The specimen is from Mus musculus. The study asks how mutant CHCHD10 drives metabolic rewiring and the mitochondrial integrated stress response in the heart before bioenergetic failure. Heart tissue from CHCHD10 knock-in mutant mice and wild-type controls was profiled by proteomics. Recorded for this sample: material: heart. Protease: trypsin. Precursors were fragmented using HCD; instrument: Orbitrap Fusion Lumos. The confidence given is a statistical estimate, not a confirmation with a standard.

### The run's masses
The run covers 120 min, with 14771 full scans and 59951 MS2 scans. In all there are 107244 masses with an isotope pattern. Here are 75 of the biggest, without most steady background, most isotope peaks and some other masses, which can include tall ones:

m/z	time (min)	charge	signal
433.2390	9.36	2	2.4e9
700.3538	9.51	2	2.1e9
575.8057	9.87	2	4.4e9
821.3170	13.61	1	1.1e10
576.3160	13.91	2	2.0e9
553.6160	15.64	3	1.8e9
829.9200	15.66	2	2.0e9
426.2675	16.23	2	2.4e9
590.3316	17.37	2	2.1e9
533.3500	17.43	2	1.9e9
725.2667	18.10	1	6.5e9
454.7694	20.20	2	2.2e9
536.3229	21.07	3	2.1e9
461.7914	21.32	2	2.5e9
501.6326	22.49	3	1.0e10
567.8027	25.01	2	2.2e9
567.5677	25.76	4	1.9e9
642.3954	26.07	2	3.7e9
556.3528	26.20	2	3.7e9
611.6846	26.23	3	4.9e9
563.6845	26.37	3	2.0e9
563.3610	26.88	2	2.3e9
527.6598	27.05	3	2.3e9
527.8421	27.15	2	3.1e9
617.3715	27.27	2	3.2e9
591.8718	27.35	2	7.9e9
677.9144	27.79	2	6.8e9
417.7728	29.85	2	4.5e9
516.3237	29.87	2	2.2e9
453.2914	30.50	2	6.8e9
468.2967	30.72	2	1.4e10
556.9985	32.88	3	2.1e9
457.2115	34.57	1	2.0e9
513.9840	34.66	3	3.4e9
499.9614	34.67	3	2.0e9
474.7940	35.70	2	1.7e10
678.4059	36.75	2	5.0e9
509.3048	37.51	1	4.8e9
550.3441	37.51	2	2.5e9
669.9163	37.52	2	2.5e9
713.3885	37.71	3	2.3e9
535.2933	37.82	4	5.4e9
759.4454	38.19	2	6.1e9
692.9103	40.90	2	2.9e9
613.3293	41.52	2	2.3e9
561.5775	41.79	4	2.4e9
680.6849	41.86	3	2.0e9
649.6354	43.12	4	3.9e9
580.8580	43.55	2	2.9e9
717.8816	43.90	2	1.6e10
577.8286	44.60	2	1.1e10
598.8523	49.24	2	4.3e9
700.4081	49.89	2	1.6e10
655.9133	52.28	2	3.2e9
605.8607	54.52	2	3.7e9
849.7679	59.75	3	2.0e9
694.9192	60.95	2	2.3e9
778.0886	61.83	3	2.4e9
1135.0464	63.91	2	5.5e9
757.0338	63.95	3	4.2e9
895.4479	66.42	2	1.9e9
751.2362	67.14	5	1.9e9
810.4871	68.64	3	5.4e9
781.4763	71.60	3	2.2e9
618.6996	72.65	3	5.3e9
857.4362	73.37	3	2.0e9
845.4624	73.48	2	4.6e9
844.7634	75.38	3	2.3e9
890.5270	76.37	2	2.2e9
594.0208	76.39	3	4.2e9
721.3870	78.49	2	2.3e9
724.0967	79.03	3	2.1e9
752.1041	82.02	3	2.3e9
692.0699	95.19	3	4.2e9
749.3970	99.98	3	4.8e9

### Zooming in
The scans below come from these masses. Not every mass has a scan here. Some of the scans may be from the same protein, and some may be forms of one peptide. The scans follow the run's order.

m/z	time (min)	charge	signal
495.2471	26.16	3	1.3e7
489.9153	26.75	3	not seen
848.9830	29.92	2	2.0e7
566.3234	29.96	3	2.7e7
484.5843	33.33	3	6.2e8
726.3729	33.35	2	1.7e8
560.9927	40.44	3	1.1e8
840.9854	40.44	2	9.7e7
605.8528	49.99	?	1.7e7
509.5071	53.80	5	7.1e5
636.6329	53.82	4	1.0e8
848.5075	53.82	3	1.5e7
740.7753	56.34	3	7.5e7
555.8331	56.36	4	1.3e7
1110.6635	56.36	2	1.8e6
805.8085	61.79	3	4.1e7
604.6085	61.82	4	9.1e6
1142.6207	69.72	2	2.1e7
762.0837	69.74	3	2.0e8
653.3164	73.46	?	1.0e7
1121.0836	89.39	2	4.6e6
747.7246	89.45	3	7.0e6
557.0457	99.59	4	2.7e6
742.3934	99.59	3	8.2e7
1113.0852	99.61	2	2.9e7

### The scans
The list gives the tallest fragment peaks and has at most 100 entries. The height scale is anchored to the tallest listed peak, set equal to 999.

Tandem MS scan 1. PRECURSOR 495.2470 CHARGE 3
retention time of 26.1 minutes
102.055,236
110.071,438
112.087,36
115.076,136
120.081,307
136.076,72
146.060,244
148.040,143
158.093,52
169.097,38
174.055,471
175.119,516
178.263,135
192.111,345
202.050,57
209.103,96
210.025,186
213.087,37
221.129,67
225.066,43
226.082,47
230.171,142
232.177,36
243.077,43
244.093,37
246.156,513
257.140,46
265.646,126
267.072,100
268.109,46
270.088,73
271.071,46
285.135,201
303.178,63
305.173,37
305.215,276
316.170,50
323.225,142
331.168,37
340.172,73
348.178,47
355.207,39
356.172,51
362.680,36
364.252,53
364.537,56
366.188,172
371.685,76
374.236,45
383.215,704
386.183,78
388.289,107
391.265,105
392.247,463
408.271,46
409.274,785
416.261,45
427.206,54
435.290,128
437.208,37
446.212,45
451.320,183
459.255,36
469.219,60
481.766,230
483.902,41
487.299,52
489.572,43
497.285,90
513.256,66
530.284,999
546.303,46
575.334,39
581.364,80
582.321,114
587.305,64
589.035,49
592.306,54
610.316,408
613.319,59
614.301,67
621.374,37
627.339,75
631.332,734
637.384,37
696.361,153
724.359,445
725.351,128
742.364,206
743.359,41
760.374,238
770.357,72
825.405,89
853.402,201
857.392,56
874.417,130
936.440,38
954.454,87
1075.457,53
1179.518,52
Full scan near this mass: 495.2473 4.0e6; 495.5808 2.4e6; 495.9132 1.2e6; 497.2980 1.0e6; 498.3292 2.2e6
ID: [TMTpro]-SW[Dioxidation]NETFHAR (90%)
Labelled peaks: 102.055 (immonium E), 110.071 (immonium H), 112.087 (immonium R-NH3), 120.081 (immonium F), 158.093 (y1-NH3), 175.119 (y1), 192.111 (y3^2), 209.103 (internal-HA), 226.082 (internal-NE-H2O), 244.093 (internal-NE), 246.156 (y2), 257.140 (internal-FH-CO), 265.646 (y4^2), 285.135 (internal-FH), 305.215 (tag ion), 316.170 (y5^2), 356.172 (internal-FHA), 364.252 (a1), 366.188 (y3-NH3), 371.685 (y6-H2O^2), 383.215 (y3), 386.183 (internal-TFH), 392.247 (b1), 489.572 (precursor-NH3^3), 513.256 (y4-NH3), 530.284 (y4), 582.321 (a2), 592.306 (b2-H2O), 610.316 (b2), 613.319 (y5-H2O), 614.301 (y5-NH3), 631.332 (y5), 696.361 (a3), 724.359 (b3), 742.364 (y6-H2O), 760.374 (y6), 825.405 (a4), 853.402 (b4), 857.392 (y7-NH3), 874.417 (y7), 936.440 (b5-H2O), 954.454 (b5), 1075.457 (y8-NH3)

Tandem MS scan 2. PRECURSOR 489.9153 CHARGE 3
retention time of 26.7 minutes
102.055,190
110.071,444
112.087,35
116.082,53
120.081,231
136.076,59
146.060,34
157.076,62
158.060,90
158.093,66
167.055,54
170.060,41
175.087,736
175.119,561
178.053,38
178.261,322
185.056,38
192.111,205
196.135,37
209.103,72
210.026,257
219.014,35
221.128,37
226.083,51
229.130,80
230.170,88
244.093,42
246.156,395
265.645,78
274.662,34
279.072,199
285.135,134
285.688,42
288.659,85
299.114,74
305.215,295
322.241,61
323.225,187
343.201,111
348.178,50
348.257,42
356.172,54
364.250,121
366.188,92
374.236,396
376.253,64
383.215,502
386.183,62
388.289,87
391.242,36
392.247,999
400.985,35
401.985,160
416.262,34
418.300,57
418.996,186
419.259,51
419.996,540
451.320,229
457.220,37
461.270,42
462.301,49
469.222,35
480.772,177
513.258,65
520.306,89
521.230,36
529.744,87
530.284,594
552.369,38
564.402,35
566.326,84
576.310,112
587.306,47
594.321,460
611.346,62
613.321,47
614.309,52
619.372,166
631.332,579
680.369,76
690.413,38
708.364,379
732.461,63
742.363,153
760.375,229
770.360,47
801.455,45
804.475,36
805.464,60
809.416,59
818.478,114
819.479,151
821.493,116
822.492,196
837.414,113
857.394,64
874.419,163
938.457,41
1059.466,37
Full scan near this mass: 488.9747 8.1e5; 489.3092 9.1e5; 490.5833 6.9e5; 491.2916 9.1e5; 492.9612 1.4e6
Relative to scan 1, this peptide measures about 16.00 Da lighter. Recurring here: that scan's y2, y3, y3^2, y4, y4^2, y5, y6 and y7. Shifted by that mass: that scan's b2 to 594.321, b3 to 708.364, b4 to 837.414, b5 to 938.457.
ID: [TMTpro]-SW[Oxidation]NETFHAR (90%)
Labelled peaks: 102.055 (immonium E), 110.071 (immonium H), 112.087 (immonium R-NH3), 120.081 (immonium F), 158.093 (y1-NH3), 175.119 (y1), 192.111 (y3^2), 209.103 (internal-HA), 226.083 (internal-NE-H2O), 229.130 (y2-NH3), 244.093 (internal-NE), 246.156 (y2), 265.645 (y4^2), 285.135 (internal-FH), 305.215 (tag ion), 356.172 (internal-FHA), 364.250 (a1), 366.188 (y3-NH3), 383.215 (y3), 386.183 (internal-TFH), 392.247 (b1), 457.220 (internal-TFHA), 513.258 (y4-NH3), 529.744 (y8-H2O^2), 530.284 (y4), 566.326 (a2), 576.310 (b2-H2O), 594.321 (b2), 613.321 (y5-H2O), 614.309 (y5-NH3), 631.332 (y5), 680.369 (a3), 708.364 (b3), 742.363 (y6-H2O), 760.375 (y6), 809.416 (a4), 837.414 (b4), 857.394 (y7-NH3), 874.419 (y7), 938.457 (b5), 1059.466 (y8-NH3)

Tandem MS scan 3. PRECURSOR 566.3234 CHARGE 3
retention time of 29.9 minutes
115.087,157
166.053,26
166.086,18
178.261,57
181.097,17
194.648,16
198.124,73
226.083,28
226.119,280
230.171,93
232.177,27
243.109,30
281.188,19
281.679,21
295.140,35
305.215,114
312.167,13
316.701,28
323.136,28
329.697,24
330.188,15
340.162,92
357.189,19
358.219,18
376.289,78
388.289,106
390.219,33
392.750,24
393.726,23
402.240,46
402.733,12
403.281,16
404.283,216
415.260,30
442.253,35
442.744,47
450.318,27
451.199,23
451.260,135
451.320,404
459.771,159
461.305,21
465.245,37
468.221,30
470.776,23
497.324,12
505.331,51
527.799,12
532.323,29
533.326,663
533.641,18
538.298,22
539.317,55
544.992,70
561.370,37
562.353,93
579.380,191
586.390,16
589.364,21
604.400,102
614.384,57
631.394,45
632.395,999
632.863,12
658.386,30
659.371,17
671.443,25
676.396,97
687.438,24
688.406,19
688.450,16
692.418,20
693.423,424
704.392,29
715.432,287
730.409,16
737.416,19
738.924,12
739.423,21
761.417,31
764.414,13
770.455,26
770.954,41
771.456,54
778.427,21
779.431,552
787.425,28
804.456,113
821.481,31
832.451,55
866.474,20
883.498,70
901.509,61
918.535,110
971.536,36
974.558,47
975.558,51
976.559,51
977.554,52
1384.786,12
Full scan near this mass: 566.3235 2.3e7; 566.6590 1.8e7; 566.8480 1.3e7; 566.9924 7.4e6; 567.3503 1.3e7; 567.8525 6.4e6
ID: [TMTpro]-VEVM[Oxidation]PQNQK[TMTpro] (99%)
Labelled peaks: 198.124 (internal-PQ-CO), 226.119 (internal-PQ), 243.109 (internal-QN), 281.679 (y2-NH3^2), 305.215 (tag ion), 340.162 (internal-PQN), 376.289 (a1), 402.733 (y4-NH3^2), 404.283 (b1), 451.260 (y5-NH3^2), 451.320 (y1), 459.771 (y5^2), 468.221 (internal-PQNQ), 505.331 (a2), 533.326 (b2), 544.992 (precursor-CH4SO^3), 561.370 (y2-H2O), 562.353 (y2-NH3), 579.380 (y2), 604.400 (a3), 614.384 (b3-H2O), 632.395 (b3), 676.396 (y3-NH3), 693.423 (y3), 715.432 (b4-CH4SO), 761.417 (b4-H2O), 779.431 (b4), 804.456 (y4-NH3), 821.481 (y4), 901.509 (y5-NH3), 918.535 (y5)

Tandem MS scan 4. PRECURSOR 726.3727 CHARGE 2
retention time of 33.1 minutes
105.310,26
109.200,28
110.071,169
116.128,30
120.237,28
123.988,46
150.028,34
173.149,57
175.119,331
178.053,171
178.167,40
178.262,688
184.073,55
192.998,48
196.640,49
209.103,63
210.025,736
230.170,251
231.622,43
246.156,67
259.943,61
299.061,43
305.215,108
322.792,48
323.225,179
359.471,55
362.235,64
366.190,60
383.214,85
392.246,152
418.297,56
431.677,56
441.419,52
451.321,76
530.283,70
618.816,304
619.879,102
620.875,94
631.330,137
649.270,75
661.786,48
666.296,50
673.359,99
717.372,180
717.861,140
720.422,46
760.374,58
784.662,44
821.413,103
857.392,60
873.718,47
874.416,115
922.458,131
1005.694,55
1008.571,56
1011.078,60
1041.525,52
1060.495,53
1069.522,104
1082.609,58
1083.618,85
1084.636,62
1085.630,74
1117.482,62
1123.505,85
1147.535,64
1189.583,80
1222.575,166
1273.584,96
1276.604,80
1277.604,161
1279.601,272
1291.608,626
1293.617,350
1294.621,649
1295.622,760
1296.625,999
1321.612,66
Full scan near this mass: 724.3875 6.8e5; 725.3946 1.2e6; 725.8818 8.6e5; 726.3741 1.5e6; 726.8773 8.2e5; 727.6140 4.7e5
Against scan 2, this peptide measures about 15.99 Da lighter. Recurring here: scan 2's b1, y1, y2, y3, y4, y5, y6 and y7. Moved by the same mass: that scan's b4 to 821.413, b5 to 922.458.
ID: [TMTpro]-SWNETFHAR (99%)
Labelled peaks: 110.071 (immonium H), 175.119 (y1), 246.156 (y2), 305.215 (tag ion), 366.190 (y3-NH3), 383.214 (y3), 392.246 (b1), 530.283 (y4), 631.330 (y5), 717.372 (precursor-H2O^2), 717.861 (precursor-NH3^2), 760.374 (y6), 821.413 (b4), 857.392 (y7-NH3), 874.416 (y7), 922.458 (b5), 1041.525 (a6), 1060.495 (y8), 1069.522 (b6)

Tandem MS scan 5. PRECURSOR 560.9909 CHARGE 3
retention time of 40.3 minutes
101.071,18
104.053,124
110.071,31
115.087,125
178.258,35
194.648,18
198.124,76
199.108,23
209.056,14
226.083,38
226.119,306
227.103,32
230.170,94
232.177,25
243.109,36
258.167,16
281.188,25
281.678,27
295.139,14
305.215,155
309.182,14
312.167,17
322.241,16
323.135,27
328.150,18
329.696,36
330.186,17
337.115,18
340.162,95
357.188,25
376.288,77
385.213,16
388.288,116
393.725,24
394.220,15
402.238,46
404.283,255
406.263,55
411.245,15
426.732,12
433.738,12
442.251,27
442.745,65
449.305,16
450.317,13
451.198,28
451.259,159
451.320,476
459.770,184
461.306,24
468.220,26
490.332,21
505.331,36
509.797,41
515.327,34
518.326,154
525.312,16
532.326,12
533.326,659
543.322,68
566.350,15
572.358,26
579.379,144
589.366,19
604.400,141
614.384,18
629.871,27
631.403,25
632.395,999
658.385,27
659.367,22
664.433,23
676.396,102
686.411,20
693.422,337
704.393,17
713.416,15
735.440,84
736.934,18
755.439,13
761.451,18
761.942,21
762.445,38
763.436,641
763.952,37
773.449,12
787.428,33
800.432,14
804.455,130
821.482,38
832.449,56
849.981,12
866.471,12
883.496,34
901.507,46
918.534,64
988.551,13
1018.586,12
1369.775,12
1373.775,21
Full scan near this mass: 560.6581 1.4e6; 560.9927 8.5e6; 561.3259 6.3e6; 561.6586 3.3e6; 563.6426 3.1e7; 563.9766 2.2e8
Against scan 3, the neutral mass is about 16.00 Da lighter. The peaks in common include scan 3's b2, b3, y1, y2, y3, y4, y5 and y5^2. Moved by the same mass: scan 3's b4 to 763.436.
ID: [TMTpro]-VEVMPQNQK[TMTpro] (99%)
Labelled peaks: 101.071 (immonium Q), 104.053 (immonium M), 198.124 (internal-PQ-CO), 226.119 (internal-PQ), 243.109 (internal-QN), 281.678 (y2-NH3^2), 305.215 (tag ion), 340.162 (internal-PQN), 376.288 (a1), 404.283 (b1), 411.245 (y4^2), 451.259 (y5-NH3^2), 451.320 (y1), 459.770 (y5^2), 468.220 (internal-PQNQ), 505.331 (a2), 533.326 (b2), 579.379 (y2), 604.400 (a3), 614.384 (b3-H2O), 632.395 (b3), 676.396 (y3-NH3), 693.422 (y3), 735.440 (a4), 763.436 (b4), 804.455 (y4-NH3), 821.482 (y4), 901.507 (y5-NH3), 918.534 (y5), 988.551 (b6)

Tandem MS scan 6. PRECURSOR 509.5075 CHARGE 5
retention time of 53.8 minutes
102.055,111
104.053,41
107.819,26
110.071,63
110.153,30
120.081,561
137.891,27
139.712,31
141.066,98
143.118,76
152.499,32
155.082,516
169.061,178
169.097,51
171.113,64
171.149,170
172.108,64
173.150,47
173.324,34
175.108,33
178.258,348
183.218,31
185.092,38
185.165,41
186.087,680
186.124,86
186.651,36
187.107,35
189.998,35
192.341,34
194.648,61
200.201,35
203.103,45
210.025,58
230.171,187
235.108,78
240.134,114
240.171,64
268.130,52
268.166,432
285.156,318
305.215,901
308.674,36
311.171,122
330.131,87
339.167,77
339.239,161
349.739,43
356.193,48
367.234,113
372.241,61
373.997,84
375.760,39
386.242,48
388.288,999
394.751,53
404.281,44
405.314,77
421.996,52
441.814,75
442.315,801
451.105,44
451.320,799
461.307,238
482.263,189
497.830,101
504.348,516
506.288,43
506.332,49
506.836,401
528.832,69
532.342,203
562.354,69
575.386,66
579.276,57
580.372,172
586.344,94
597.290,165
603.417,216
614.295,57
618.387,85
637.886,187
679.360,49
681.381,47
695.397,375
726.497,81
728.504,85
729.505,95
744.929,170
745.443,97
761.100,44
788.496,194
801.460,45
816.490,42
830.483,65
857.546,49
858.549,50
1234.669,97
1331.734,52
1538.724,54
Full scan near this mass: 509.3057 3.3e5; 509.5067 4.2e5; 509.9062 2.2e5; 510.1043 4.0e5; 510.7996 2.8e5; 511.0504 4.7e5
ID: ANVAK[TMTpro]PGLVDDFEK[TMTpro]K[TMTpro] (99%)
Labelled peaks: 102.055 (immonium E), 120.081 (immonium F), 169.061 (b2-NH3), 186.087 (b2), 268.130 (b3-NH3), 268.166 (internal-PGL), 285.156 (b3), 305.215 (tag ion), 330.131 (internal-VDD), 339.167 (b4-NH3), 356.193 (b4), 367.234 (internal-PGLV), 386.242 (b5-NH3^2), 394.751 (b5^2), 442.315 (y2^2), 451.320 (y1), 482.263 (internal-PGLVD), 497.830 (y3-H2O^2), 506.836 (y3^2), 580.372 (y4^2), 597.290 (internal-PGLVDD), 603.417 (internal-VAK[TMTpro]), 637.886 (y5^2), 695.397 (y6^2), 744.929 (y7^2), 788.496 (b5)

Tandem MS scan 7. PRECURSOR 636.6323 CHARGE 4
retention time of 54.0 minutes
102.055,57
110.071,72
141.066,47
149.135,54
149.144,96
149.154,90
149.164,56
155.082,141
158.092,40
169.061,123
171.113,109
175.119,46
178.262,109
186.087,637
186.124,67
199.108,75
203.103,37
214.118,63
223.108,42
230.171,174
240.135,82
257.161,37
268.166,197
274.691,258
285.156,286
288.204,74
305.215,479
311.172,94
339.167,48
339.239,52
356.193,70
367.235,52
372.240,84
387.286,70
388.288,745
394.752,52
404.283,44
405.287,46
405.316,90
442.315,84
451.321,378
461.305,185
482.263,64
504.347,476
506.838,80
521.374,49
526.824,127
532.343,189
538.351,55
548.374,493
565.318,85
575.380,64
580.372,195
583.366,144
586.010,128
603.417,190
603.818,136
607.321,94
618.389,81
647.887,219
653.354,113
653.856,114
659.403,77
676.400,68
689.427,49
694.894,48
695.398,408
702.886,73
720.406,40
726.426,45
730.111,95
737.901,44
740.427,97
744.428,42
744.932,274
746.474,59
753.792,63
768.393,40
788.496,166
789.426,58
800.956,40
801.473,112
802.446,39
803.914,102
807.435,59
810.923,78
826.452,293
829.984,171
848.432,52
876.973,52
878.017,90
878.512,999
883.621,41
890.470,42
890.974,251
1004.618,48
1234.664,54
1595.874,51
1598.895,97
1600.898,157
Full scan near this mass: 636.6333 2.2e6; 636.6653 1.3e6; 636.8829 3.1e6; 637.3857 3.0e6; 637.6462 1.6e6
Same neutral mass as scan 6, in a different charge state and at about the same time. Shared peaks include scan 6's b5, b5^2, y1, y2^2, y3^2, y4^2, y6^2 and y7^2.
ID: ANVAK[TMTpro]PGLVDDFEK[TMTpro]K[TMTpro] (99%)
Labelled peaks: 102.055 (immonium E), 158.092 (a2), 169.061 (b2-NH3), 186.087 (b2), 257.161 (a3), 268.166 (internal-PGL), 285.156 (b3), 305.215 (tag ion), 339.167 (b4-NH3), 356.193 (b4), 367.235 (internal-PGLV), 394.752 (b5^2), 442.315 (y2^2), 451.321 (y1), 482.263 (internal-PGLVD), 506.838 (y3^2), 580.372 (y4^2), 586.010 (y10^3), 603.417 (internal-VAK[TMTpro]), 695.398 (y6^2), 730.111 (y11^3), 744.932 (y7^2), 753.792 (y12^3), 788.496 (b5), 801.473 (y8^2), 829.984 (y9^2), 878.512 (y10^2), 883.621 (y2)

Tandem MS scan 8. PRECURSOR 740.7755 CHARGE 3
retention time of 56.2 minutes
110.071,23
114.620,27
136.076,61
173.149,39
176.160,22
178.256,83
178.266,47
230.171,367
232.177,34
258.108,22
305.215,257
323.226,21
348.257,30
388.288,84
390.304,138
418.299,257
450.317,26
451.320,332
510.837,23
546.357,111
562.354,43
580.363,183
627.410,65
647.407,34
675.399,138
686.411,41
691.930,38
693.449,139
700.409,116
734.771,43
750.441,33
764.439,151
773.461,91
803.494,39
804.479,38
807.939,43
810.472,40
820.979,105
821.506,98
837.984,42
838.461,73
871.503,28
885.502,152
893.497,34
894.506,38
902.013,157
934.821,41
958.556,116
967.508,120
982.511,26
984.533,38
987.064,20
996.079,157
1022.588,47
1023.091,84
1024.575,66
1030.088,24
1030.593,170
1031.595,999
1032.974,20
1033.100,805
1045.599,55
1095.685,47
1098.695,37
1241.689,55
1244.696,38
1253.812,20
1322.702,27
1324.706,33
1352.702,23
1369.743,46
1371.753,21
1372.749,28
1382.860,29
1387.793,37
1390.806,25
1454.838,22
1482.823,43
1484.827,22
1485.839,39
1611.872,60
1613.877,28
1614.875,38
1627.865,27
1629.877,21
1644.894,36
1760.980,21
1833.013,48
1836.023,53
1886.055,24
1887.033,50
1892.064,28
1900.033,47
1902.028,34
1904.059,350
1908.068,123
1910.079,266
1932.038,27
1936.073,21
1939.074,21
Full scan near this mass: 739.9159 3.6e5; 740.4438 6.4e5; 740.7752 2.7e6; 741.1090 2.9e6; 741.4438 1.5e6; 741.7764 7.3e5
ID: [TMTpro]-IQEYEK[TMTpro]QLEK[TMTpro] (99%)
Labelled peaks: 136.076 (immonium Y), 305.215 (tag ion), 390.304 (a1), 418.299 (b1), 451.320 (y1), 546.357 (b2), 562.354 (y2-H2O), 580.363 (y2), 627.410 (y5^2), 647.407 (a3), 675.399 (b3), 691.930 (y6^2), 693.449 (y3), 700.409 (b6^2), 734.771 (precursor-H2O^3), 764.439 (b7^2), 773.461 (y7^2), 803.494 (y4-H2O), 804.479 (y4-NH3), 810.472 (a4), 820.979 (b8^2), 821.506 (y4), 837.984 (y8^2), 838.461 (b4), 885.502 (b9^2), 893.497 (y9-NH3^2), 902.013 (y9^2), 967.508 (b5), 1253.812 (y5), 1382.860 (y6)

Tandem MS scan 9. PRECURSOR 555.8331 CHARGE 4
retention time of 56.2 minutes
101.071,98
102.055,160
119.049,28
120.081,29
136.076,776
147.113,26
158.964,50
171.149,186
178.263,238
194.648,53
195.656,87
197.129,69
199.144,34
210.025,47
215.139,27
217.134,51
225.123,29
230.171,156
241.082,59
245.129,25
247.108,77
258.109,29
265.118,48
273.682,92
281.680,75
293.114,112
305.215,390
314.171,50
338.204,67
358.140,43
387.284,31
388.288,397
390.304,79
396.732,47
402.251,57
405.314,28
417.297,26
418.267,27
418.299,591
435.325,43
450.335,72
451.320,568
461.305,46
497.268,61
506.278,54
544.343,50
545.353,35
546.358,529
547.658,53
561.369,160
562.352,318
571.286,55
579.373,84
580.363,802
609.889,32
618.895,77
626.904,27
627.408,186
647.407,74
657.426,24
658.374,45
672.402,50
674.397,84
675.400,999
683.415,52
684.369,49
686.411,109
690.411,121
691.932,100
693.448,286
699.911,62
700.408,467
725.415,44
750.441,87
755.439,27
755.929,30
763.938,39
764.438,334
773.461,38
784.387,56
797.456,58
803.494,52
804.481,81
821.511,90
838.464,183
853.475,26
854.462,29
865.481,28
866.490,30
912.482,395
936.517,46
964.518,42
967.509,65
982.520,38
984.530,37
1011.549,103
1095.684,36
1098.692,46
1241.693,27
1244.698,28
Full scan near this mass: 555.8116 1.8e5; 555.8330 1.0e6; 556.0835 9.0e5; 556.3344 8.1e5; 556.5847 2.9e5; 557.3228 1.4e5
The same neutral mass as scan 8, at another charge and at about the same time. Shared peaks include that scan's b7^2, y1, y2, y3, y4, y5^2, y6^2 and y7^2.
ID: [TMTpro]-IQEYEK[TMTpro]QLEK[TMTpro] (99%)
Labelled peaks: 101.071 (immonium Q), 102.055 (immonium E), 136.076 (immonium Y), 258.109 (internal-QE), 265.118 (internal-EY-CO), 281.680 (y2-H2O^2), 293.114 (internal-EY), 305.215 (tag ion), 390.304 (a1), 402.251 (y4-H2O^2), 418.299 (b1), 451.320 (y1), 546.358 (b2), 561.369 (internal-K[TMTpro]Q), 562.352 (y2-H2O), 580.363 (y2), 618.895 (y5-NH3^2), 627.408 (y5^2), 647.407 (a3), 658.374 (b3-NH3), 672.402 (internal-EK[TMTpro]Q-H2O), 675.400 (b3), 683.415 (y6-NH3^2), 690.411 (internal-EK[TMTpro]Q), 691.932 (y6^2), 693.448 (y3), 700.408 (b6^2), 725.415 (internal-YEK[TMTpro]), 755.439 (b7-H2O^2), 755.929 (b7-NH3^2), 764.438 (b7^2), 773.461 (y7^2), 803.494 (y4-H2O), 804.481 (y4-NH3), 821.511 (y4), 838.464 (b4), 853.475 (internal-YEK[TMTpro]Q), 854.462 (internal-EYEK[TMTpro]), 967.509 (b5)

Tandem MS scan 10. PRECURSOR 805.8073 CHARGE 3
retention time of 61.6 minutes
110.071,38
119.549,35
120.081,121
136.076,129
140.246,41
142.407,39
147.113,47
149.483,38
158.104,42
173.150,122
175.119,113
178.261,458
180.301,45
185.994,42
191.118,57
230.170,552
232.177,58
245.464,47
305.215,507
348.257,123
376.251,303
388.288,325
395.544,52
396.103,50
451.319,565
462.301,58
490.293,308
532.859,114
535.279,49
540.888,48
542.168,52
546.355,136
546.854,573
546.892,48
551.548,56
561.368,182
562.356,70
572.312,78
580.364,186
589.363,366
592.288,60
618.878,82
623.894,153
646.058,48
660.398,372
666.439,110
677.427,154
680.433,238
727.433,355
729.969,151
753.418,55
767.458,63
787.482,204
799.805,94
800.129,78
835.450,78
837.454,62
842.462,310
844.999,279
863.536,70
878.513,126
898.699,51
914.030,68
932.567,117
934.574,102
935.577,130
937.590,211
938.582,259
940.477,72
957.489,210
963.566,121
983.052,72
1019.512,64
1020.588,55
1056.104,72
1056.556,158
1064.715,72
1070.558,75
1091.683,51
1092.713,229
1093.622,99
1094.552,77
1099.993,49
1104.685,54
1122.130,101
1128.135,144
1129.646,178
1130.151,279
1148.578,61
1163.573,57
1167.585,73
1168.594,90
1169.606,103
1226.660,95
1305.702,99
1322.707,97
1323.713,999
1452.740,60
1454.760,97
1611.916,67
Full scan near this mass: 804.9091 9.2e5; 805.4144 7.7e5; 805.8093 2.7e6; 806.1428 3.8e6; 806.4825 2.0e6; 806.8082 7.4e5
ID: [TMTpro]-ANVAK[TMTpro]PGLVDDFEK[TMTpro] (99%)
Labelled peaks: 120.081 (immonium F), 305.215 (tag ion), 348.257 (a1), 376.251 (b1), 451.319 (y1), 462.301 (a2), 490.293 (b2), 546.854 (b5^2), 561.368 (a3), 562.356 (y2-H2O), 580.364 (y2), 589.363 (b3), 623.894 (b7^2), 660.398 (b4), 680.433 (b8^2), 727.433 (y3), 729.969 (b9^2), 787.482 (b10^2), 799.805 (precursor-H2O^3), 800.129 (precursor-NH3^3), 842.462 (y4), 844.999 (b11^2), 878.513 (y10^2), 914.030 (y11^2), 957.489 (y5), 963.566 (y12^2), 983.052 (b13^2), 1020.588 (y13^2), 1056.556 (y6), 1064.715 (a5), 1092.713 (b5), 1226.660 (y8), 1305.702 (y9-H2O), 1323.713 (y9)

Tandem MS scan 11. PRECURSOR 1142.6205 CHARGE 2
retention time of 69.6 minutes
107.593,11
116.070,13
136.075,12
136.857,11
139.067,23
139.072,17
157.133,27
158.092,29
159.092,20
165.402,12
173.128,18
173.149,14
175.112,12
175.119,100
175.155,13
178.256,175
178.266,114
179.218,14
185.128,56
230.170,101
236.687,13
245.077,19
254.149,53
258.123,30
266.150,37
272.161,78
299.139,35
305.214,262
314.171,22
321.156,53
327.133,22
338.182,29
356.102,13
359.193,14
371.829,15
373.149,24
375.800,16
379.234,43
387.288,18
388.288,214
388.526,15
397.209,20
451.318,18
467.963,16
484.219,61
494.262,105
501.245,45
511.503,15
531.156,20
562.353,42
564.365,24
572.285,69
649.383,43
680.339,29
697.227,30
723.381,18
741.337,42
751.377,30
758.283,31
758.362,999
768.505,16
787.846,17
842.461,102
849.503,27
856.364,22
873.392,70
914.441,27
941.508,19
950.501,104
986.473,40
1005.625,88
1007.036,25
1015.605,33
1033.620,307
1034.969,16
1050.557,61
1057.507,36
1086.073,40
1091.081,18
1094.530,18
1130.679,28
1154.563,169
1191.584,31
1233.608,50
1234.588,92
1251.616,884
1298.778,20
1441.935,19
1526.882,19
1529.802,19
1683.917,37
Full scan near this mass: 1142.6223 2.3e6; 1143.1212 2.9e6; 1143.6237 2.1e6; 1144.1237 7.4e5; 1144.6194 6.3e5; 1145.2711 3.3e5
ID: LASLSEK[TMTpro]PPAIDWAYYR (99%)
Labelled peaks: 136.075 (immonium Y), 157.133 (a2), 158.092 (y1-NH3), 159.092 (immonium W), 175.119 (y1), 185.128 (b2), 254.149 (b3-H2O), 258.123 (internal-WA), 266.150 (internal-PPA), 272.161 (b3), 299.139 (internal-YY-CO), 305.214 (tag ion), 321.156 (y2-NH3), 327.133 (internal-YY), 338.182 (y2), 359.193 (internal-ASLS), 373.149 (internal-DWA), 379.234 (internal-PPAI), 397.209 (internal-PAID), 484.219 (y3-NH3), 494.262 (internal-PPAID), 501.245 (y3), 562.353 (internal-EK[TMTpro]), 572.285 (y4), 649.383 (internal-SEK[TMTpro]), 680.339 (internal-PPAIDW), 741.337 (y5-NH3), 758.362 (y5), 842.461 (y11^2), 856.364 (y6-NH3), 873.392 (y6), 950.501 (y13^2), 986.473 (y7), 1005.625 (a7), 1007.036 (y14^2), 1015.605 (b7-H2O), 1033.620 (b7), 1050.557 (y15^2), 1057.507 (y8), 1086.073 (y16^2), 1130.679 (b8), 1154.563 (y9), 1233.608 (y10-H2O), 1234.588 (y10-NH3), 1251.616 (y10), 1526.882 (b12), 1683.917 (y11)

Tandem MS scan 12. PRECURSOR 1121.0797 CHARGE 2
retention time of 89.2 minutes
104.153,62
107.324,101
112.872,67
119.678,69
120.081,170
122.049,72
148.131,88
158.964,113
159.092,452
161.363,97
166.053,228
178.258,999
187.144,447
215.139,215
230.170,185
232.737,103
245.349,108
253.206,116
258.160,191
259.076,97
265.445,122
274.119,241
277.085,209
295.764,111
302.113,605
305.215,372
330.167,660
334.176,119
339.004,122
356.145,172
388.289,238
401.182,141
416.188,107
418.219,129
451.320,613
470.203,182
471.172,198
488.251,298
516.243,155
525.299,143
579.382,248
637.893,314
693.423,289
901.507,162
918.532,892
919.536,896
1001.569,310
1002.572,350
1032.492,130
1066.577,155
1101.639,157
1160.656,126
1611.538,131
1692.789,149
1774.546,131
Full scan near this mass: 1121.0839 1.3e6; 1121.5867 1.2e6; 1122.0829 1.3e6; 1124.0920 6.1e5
Compared with scan 3, the neutral mass is about 544.20 Da heavier. Shared peaks include that scan's y1, y2, y3 and y5.
ID: TIDWVSFVEVM[Oxidation]PQNQK[TMTpro] (80%)
Labelled peaks: 120.081 (immonium F), 159.092 (immonium W), 187.144 (a2), 215.139 (b2), 305.215 (tag ion), 330.167 (b3), 334.176 (internal-VSF), 401.182 (internal-DWV), 451.320 (y1), 488.251 (a4), 516.243 (b4), 579.382 (y2), 693.423 (y3), 901.507 (y5-NH3), 918.532 (y5), 919.536 (y5 13C), 1001.569 (y6-CH4SO), 1002.572 (y6-CH4SO 13C)

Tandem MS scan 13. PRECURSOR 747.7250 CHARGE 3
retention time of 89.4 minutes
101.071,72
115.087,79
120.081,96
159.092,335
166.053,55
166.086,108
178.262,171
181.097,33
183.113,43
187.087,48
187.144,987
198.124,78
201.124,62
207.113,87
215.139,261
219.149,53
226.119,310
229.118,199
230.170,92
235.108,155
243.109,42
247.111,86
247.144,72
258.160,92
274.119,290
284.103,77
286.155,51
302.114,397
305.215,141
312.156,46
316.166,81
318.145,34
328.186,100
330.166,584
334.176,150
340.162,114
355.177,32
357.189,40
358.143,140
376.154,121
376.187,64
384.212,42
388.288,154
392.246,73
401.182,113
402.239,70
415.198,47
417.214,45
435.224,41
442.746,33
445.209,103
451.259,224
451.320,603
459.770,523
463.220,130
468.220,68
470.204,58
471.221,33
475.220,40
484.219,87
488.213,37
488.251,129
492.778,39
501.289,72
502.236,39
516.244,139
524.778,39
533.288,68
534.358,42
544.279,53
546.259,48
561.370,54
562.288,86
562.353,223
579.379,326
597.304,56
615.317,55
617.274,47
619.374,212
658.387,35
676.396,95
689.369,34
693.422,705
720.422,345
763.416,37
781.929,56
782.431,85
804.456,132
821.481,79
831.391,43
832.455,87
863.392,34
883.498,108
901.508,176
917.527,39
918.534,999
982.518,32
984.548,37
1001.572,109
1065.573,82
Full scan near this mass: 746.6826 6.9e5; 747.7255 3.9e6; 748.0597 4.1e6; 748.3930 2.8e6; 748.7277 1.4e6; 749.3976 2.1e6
Compared with scan 3, the neutral mass is about 544.20 Da heavier. The peaks in common include scan 3's y1, y2, y3, y4, y5 and y5^2.
ID: TIDWVSFVEVM[Oxidation]PQNQK[TMTpro] (99%)
Labelled peaks: 101.071 (immonium Q), 120.081 (immonium F), 159.092 (immonium W), 187.144 (a2), 198.124 (internal-PQ-CO), 201.124 (internal-ID-CO), 207.113 (internal-SF-CO), 215.139 (b2), 219.149 (internal-FV-CO), 226.119 (internal-PQ), 229.118 (internal-ID), 235.108 (internal-SF), 243.109 (internal-QN), 247.111 (internal-VM[Oxidation]), 247.144 (internal-FV), 258.160 (internal-WV-CO), 274.119 (internal-DW-CO), 286.155 (internal-WV), 302.114 (internal-DW), 305.215 (tag ion), 312.156 (b3-H2O), 316.166 (internal-VSF-H2O), 328.186 (internal-VEV), 330.166 (b3), 334.176 (internal-VSF), 340.162 (internal-PQN), 358.143 (internal-EVM[Oxidation]-H2O), 376.154 (internal-EVM[Oxidation]), 376.187 (internal-FVE), 401.182 (internal-DWV), 415.198 (internal-IDW), 451.259 (y5-NH3^2), 451.320 (y1), 459.770 (y5^2), 463.220 (internal-SFVE), 468.220 (internal-PQNQ), 475.220 (internal-VEVM[Oxidation]), 488.213 (internal-DWVS), 488.251 (a4), 501.289 (y6-CH4SO^2), 516.244 (b4), 524.778 (y6-NH3^2), 533.288 (y6^2), 561.370 (y2-H2O), 562.353 (y2-NH3), 579.379 (y2), 597.304 (b5-H2O), 615.317 (b5), 676.396 (y3-NH3), 693.422 (y3), 804.456 (y4-NH3), 821.481 (y4), 901.508 (y5-NH3), 918.534 (y5), 1001.572 (y6-CH4SO), 1065.573 (y6)

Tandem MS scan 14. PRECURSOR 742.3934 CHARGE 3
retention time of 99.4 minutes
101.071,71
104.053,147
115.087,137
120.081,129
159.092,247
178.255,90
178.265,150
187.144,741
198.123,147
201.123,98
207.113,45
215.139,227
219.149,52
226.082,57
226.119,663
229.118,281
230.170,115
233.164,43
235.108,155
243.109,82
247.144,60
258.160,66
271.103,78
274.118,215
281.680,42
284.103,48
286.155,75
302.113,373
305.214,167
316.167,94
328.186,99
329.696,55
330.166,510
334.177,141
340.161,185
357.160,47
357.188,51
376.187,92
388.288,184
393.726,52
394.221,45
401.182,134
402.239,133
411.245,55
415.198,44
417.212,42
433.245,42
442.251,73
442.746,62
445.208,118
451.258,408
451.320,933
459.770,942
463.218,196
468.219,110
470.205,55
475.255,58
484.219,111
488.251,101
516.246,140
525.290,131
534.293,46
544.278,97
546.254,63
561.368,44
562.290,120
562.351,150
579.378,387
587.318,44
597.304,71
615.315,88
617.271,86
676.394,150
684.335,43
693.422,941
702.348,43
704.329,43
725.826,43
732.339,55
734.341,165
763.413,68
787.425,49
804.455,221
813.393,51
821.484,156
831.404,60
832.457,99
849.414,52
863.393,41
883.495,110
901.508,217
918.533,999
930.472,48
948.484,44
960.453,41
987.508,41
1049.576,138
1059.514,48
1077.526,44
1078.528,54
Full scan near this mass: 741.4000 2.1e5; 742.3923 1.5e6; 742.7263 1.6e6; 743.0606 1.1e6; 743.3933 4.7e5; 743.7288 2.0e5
Compared with scan 13, the neutral mass is about 15.99 Da lighter. Shared peaks include scan 13's b4, b5, y1, y2, y3, y4, y5 and y5^2. Moved by the same mass, divided by the ion's charge: that scan's y6 to 1049.576, y6^2 to 525.290.
ID: TIDWVSFVEVMPQNQK[TMTpro] (99%)
Labelled peaks: 101.071 (immonium Q), 104.053 (immonium M), 120.081 (immonium F), 159.092 (immonium W), 187.144 (a2), 198.123 (internal-PQ-CO), 201.123 (internal-ID-CO), 207.113 (internal-SF-CO), 215.139 (b2), 219.149 (internal-FV-CO), 226.119 (internal-PQ), 229.118 (internal-ID), 235.108 (internal-SF), 243.109 (internal-QN), 247.144 (internal-FV), 258.160 (internal-WV-CO), 274.118 (internal-DW-CO), 281.680 (y2-NH3^2), 286.155 (internal-WV), 302.113 (internal-DW), 305.214 (tag ion), 316.167 (internal-VSF-H2O), 328.186 (internal-VEV), 330.166 (b3), 334.177 (internal-VSF), 340.161 (internal-PQN), 357.160 (internal-MPQ), 376.187 (internal-FVE), 401.182 (internal-DWV), 411.245 (y4^2), 415.198 (internal-IDW), 433.245 (internal-VSFV), 451.258 (y5-NH3^2), 451.320 (y1), 459.770 (y5^2), 463.218 (internal-SFVE), 468.219 (internal-PQNQ), 475.255 (internal-FVEV), 488.251 (a4), 516.246 (b4), 525.290 (y6^2), 561.368 (y2-H2O), 562.351 (y2-NH3), 579.378 (y2), 587.318 (a5), 597.304 (b5-H2O), 615.315 (b5), 676.394 (y3-NH3), 684.335 (b6-H2O), 693.422 (y3), 702.348 (b6), 804.455 (y4-NH3), 821.484 (y4), 831.404 (b7-H2O), 849.414 (b7), 901.508 (y5-NH3), 918.533 (y5), 930.472 (b8-H2O), 948.484 (b8), 1049.576 (y6), 1059.514 (b9-H2O), 1077.526 (b9), 1078.528 (b9 13C)

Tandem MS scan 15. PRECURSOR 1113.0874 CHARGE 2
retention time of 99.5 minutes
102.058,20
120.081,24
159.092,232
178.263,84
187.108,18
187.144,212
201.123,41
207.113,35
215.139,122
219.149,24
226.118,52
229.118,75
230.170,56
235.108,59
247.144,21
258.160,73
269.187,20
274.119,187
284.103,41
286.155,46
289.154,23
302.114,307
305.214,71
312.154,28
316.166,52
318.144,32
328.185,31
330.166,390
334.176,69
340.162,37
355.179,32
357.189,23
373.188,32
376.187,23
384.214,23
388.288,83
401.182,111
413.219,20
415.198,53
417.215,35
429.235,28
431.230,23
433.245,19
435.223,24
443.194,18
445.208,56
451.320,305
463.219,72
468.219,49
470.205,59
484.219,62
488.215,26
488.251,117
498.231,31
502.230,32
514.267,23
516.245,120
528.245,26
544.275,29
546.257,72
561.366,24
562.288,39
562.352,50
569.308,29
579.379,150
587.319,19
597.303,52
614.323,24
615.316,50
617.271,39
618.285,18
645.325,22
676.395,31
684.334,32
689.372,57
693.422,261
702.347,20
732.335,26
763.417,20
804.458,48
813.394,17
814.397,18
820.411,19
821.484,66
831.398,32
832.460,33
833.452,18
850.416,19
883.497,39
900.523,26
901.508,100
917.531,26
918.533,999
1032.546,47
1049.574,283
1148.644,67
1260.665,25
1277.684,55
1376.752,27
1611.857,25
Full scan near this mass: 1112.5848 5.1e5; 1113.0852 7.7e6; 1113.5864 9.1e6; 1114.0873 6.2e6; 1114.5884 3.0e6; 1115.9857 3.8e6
The same neutral mass as scan 14, at another charge and at about the same time. Recurring here: scan 14's b5, b6, y1, y2, y3, y4, y5 and y6.
ID: TIDWVSFVEVMPQNQK[TMTpro] (99%)
Labelled peaks: 120.081 (immonium F), 159.092 (immonium W), 187.108 (internal-VS), 187.144 (a2), 201.123 (internal-ID-CO), 207.113 (internal-SF-CO), 215.139 (b2), 219.149 (internal-FV-CO), 226.118 (internal-PQ), 229.118 (internal-ID), 235.108 (internal-SF), 247.144 (internal-FV), 258.160 (internal-WV-CO), 274.119 (internal-DW-CO), 286.155 (internal-WV), 302.114 (internal-DW), 305.214 (tag ion), 312.154 (b3-H2O), 316.166 (internal-VSF-H2O), 328.185 (internal-VEV), 330.166 (b3), 334.176 (internal-VSF), 340.162 (internal-PQN), 355.179 (internal-WVS-H2O), 373.188 (internal-WVS), 376.187 (internal-FVE), 401.182 (internal-DWV), 415.198 (internal-IDW), 433.245 (internal-VSFV), 451.320 (y1), 463.219 (internal-SFVE), 468.219 (internal-PQNQ), 488.215 (internal-DWVS), 488.251 (a4), 498.231 (b4-H2O), 514.267 (internal-IDWV), 516.245 (b4), 561.366 (y2-H2O), 562.352 (y2-NH3), 579.379 (y2), 587.319 (a5), 597.303 (b5-H2O), 615.316 (b5), 676.395 (y3-NH3), 684.334 (b6-H2O), 693.422 (y3), 702.347 (b6), 804.458 (y4-NH3), 821.484 (y4), 831.398 (b7-H2O), 901.508 (y5-NH3), 918.533 (y5), 1032.546 (y6-NH3), 1049.574 (y6), 1148.644 (y7), 1260.665 (y8-NH3), 1277.684 (y8), 1376.752 (y9)

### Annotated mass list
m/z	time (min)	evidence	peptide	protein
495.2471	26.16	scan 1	[TMTpro]-SW[Dioxidation]NETFHAR	Atp5pd
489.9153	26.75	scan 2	[TMTpro]-SW[Oxidation]NETFHAR	Atp5pd
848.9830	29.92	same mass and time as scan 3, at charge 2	[TMTpro]-VEVM[Oxidation]PQNQK[TMTpro]	Atp5pd
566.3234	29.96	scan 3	[TMTpro]-VEVM[Oxidation]PQNQK[TMTpro]	Atp5pd
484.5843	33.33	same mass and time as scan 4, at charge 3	[TMTpro]-SWNETFHAR	Atp5pd
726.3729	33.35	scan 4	[TMTpro]-SWNETFHAR	Atp5pd
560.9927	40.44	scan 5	[TMTpro]-VEVMPQNQK[TMTpro]	Atp5pd
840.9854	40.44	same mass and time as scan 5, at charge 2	[TMTpro]-VEVMPQNQK[TMTpro]	Atp5pd
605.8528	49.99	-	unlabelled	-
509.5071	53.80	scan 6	ANVAK[TMTpro]PGLVDDFEK[TMTpro]K[TMTpro]	Atp5pd
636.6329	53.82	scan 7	ANVAK[TMTpro]PGLVDDFEK[TMTpro]K[TMTpro]	Atp5pd
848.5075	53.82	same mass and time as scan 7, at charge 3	ANVAK[TMTpro]PGLVDDFEK[TMTpro]K[TMTpro]	Atp5pd
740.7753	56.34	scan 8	[TMTpro]-IQEYEK[TMTpro]QLEK[TMTpro]	Atp5pd
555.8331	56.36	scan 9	[TMTpro]-IQEYEK[TMTpro]QLEK[TMTpro]	Atp5pd
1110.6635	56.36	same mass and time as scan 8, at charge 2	[TMTpro]-IQEYEK[TMTpro]QLEK[TMTpro]	Atp5pd
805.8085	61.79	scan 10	[TMTpro]-ANVAK[TMTpro]PGLVDDFEK[TMTpro]	Atp5pd
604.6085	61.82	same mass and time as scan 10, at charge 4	[TMTpro]-ANVAK[TMTpro]PGLVDDFEK[TMTpro]	Atp5pd
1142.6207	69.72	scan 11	LASLSEK[TMTpro]PPAIDWAYYR	Atp5pd
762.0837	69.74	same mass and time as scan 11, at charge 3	LASLSEK[TMTpro]PPAIDWAYYR	Atp5pd
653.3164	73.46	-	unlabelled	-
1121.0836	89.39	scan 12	TIDWVSFVEVM[Oxidation]PQNQK[TMTpro] (uncertain)	Atp5pd, if the peptide is right
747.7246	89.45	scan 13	TIDWVSFVEVM[Oxidation]PQNQK[TMTpro]	Atp5pd
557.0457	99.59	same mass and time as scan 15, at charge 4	TIDWVSFVEVMPQNQK[TMTpro]	Atp5pd
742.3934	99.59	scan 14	TIDWVSFVEVMPQNQK[TMTpro]	Atp5pd
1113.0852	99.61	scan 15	TIDWVSFVEVMPQNQK[TMTpro]	Atp5pd

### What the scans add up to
- Scans 1, 2, 3, 4, 5, 6, 7, 8, 9, 10, 11, 13, 14 and 15: 7 peptides of ATP synthase peripheral stalk subunit d, mitochondrial (Atp5pd, Q9DCX2). These scans cover residues 10-25, 33-73 and 112-121 of its 161 residues. Scan 12 may belong here too.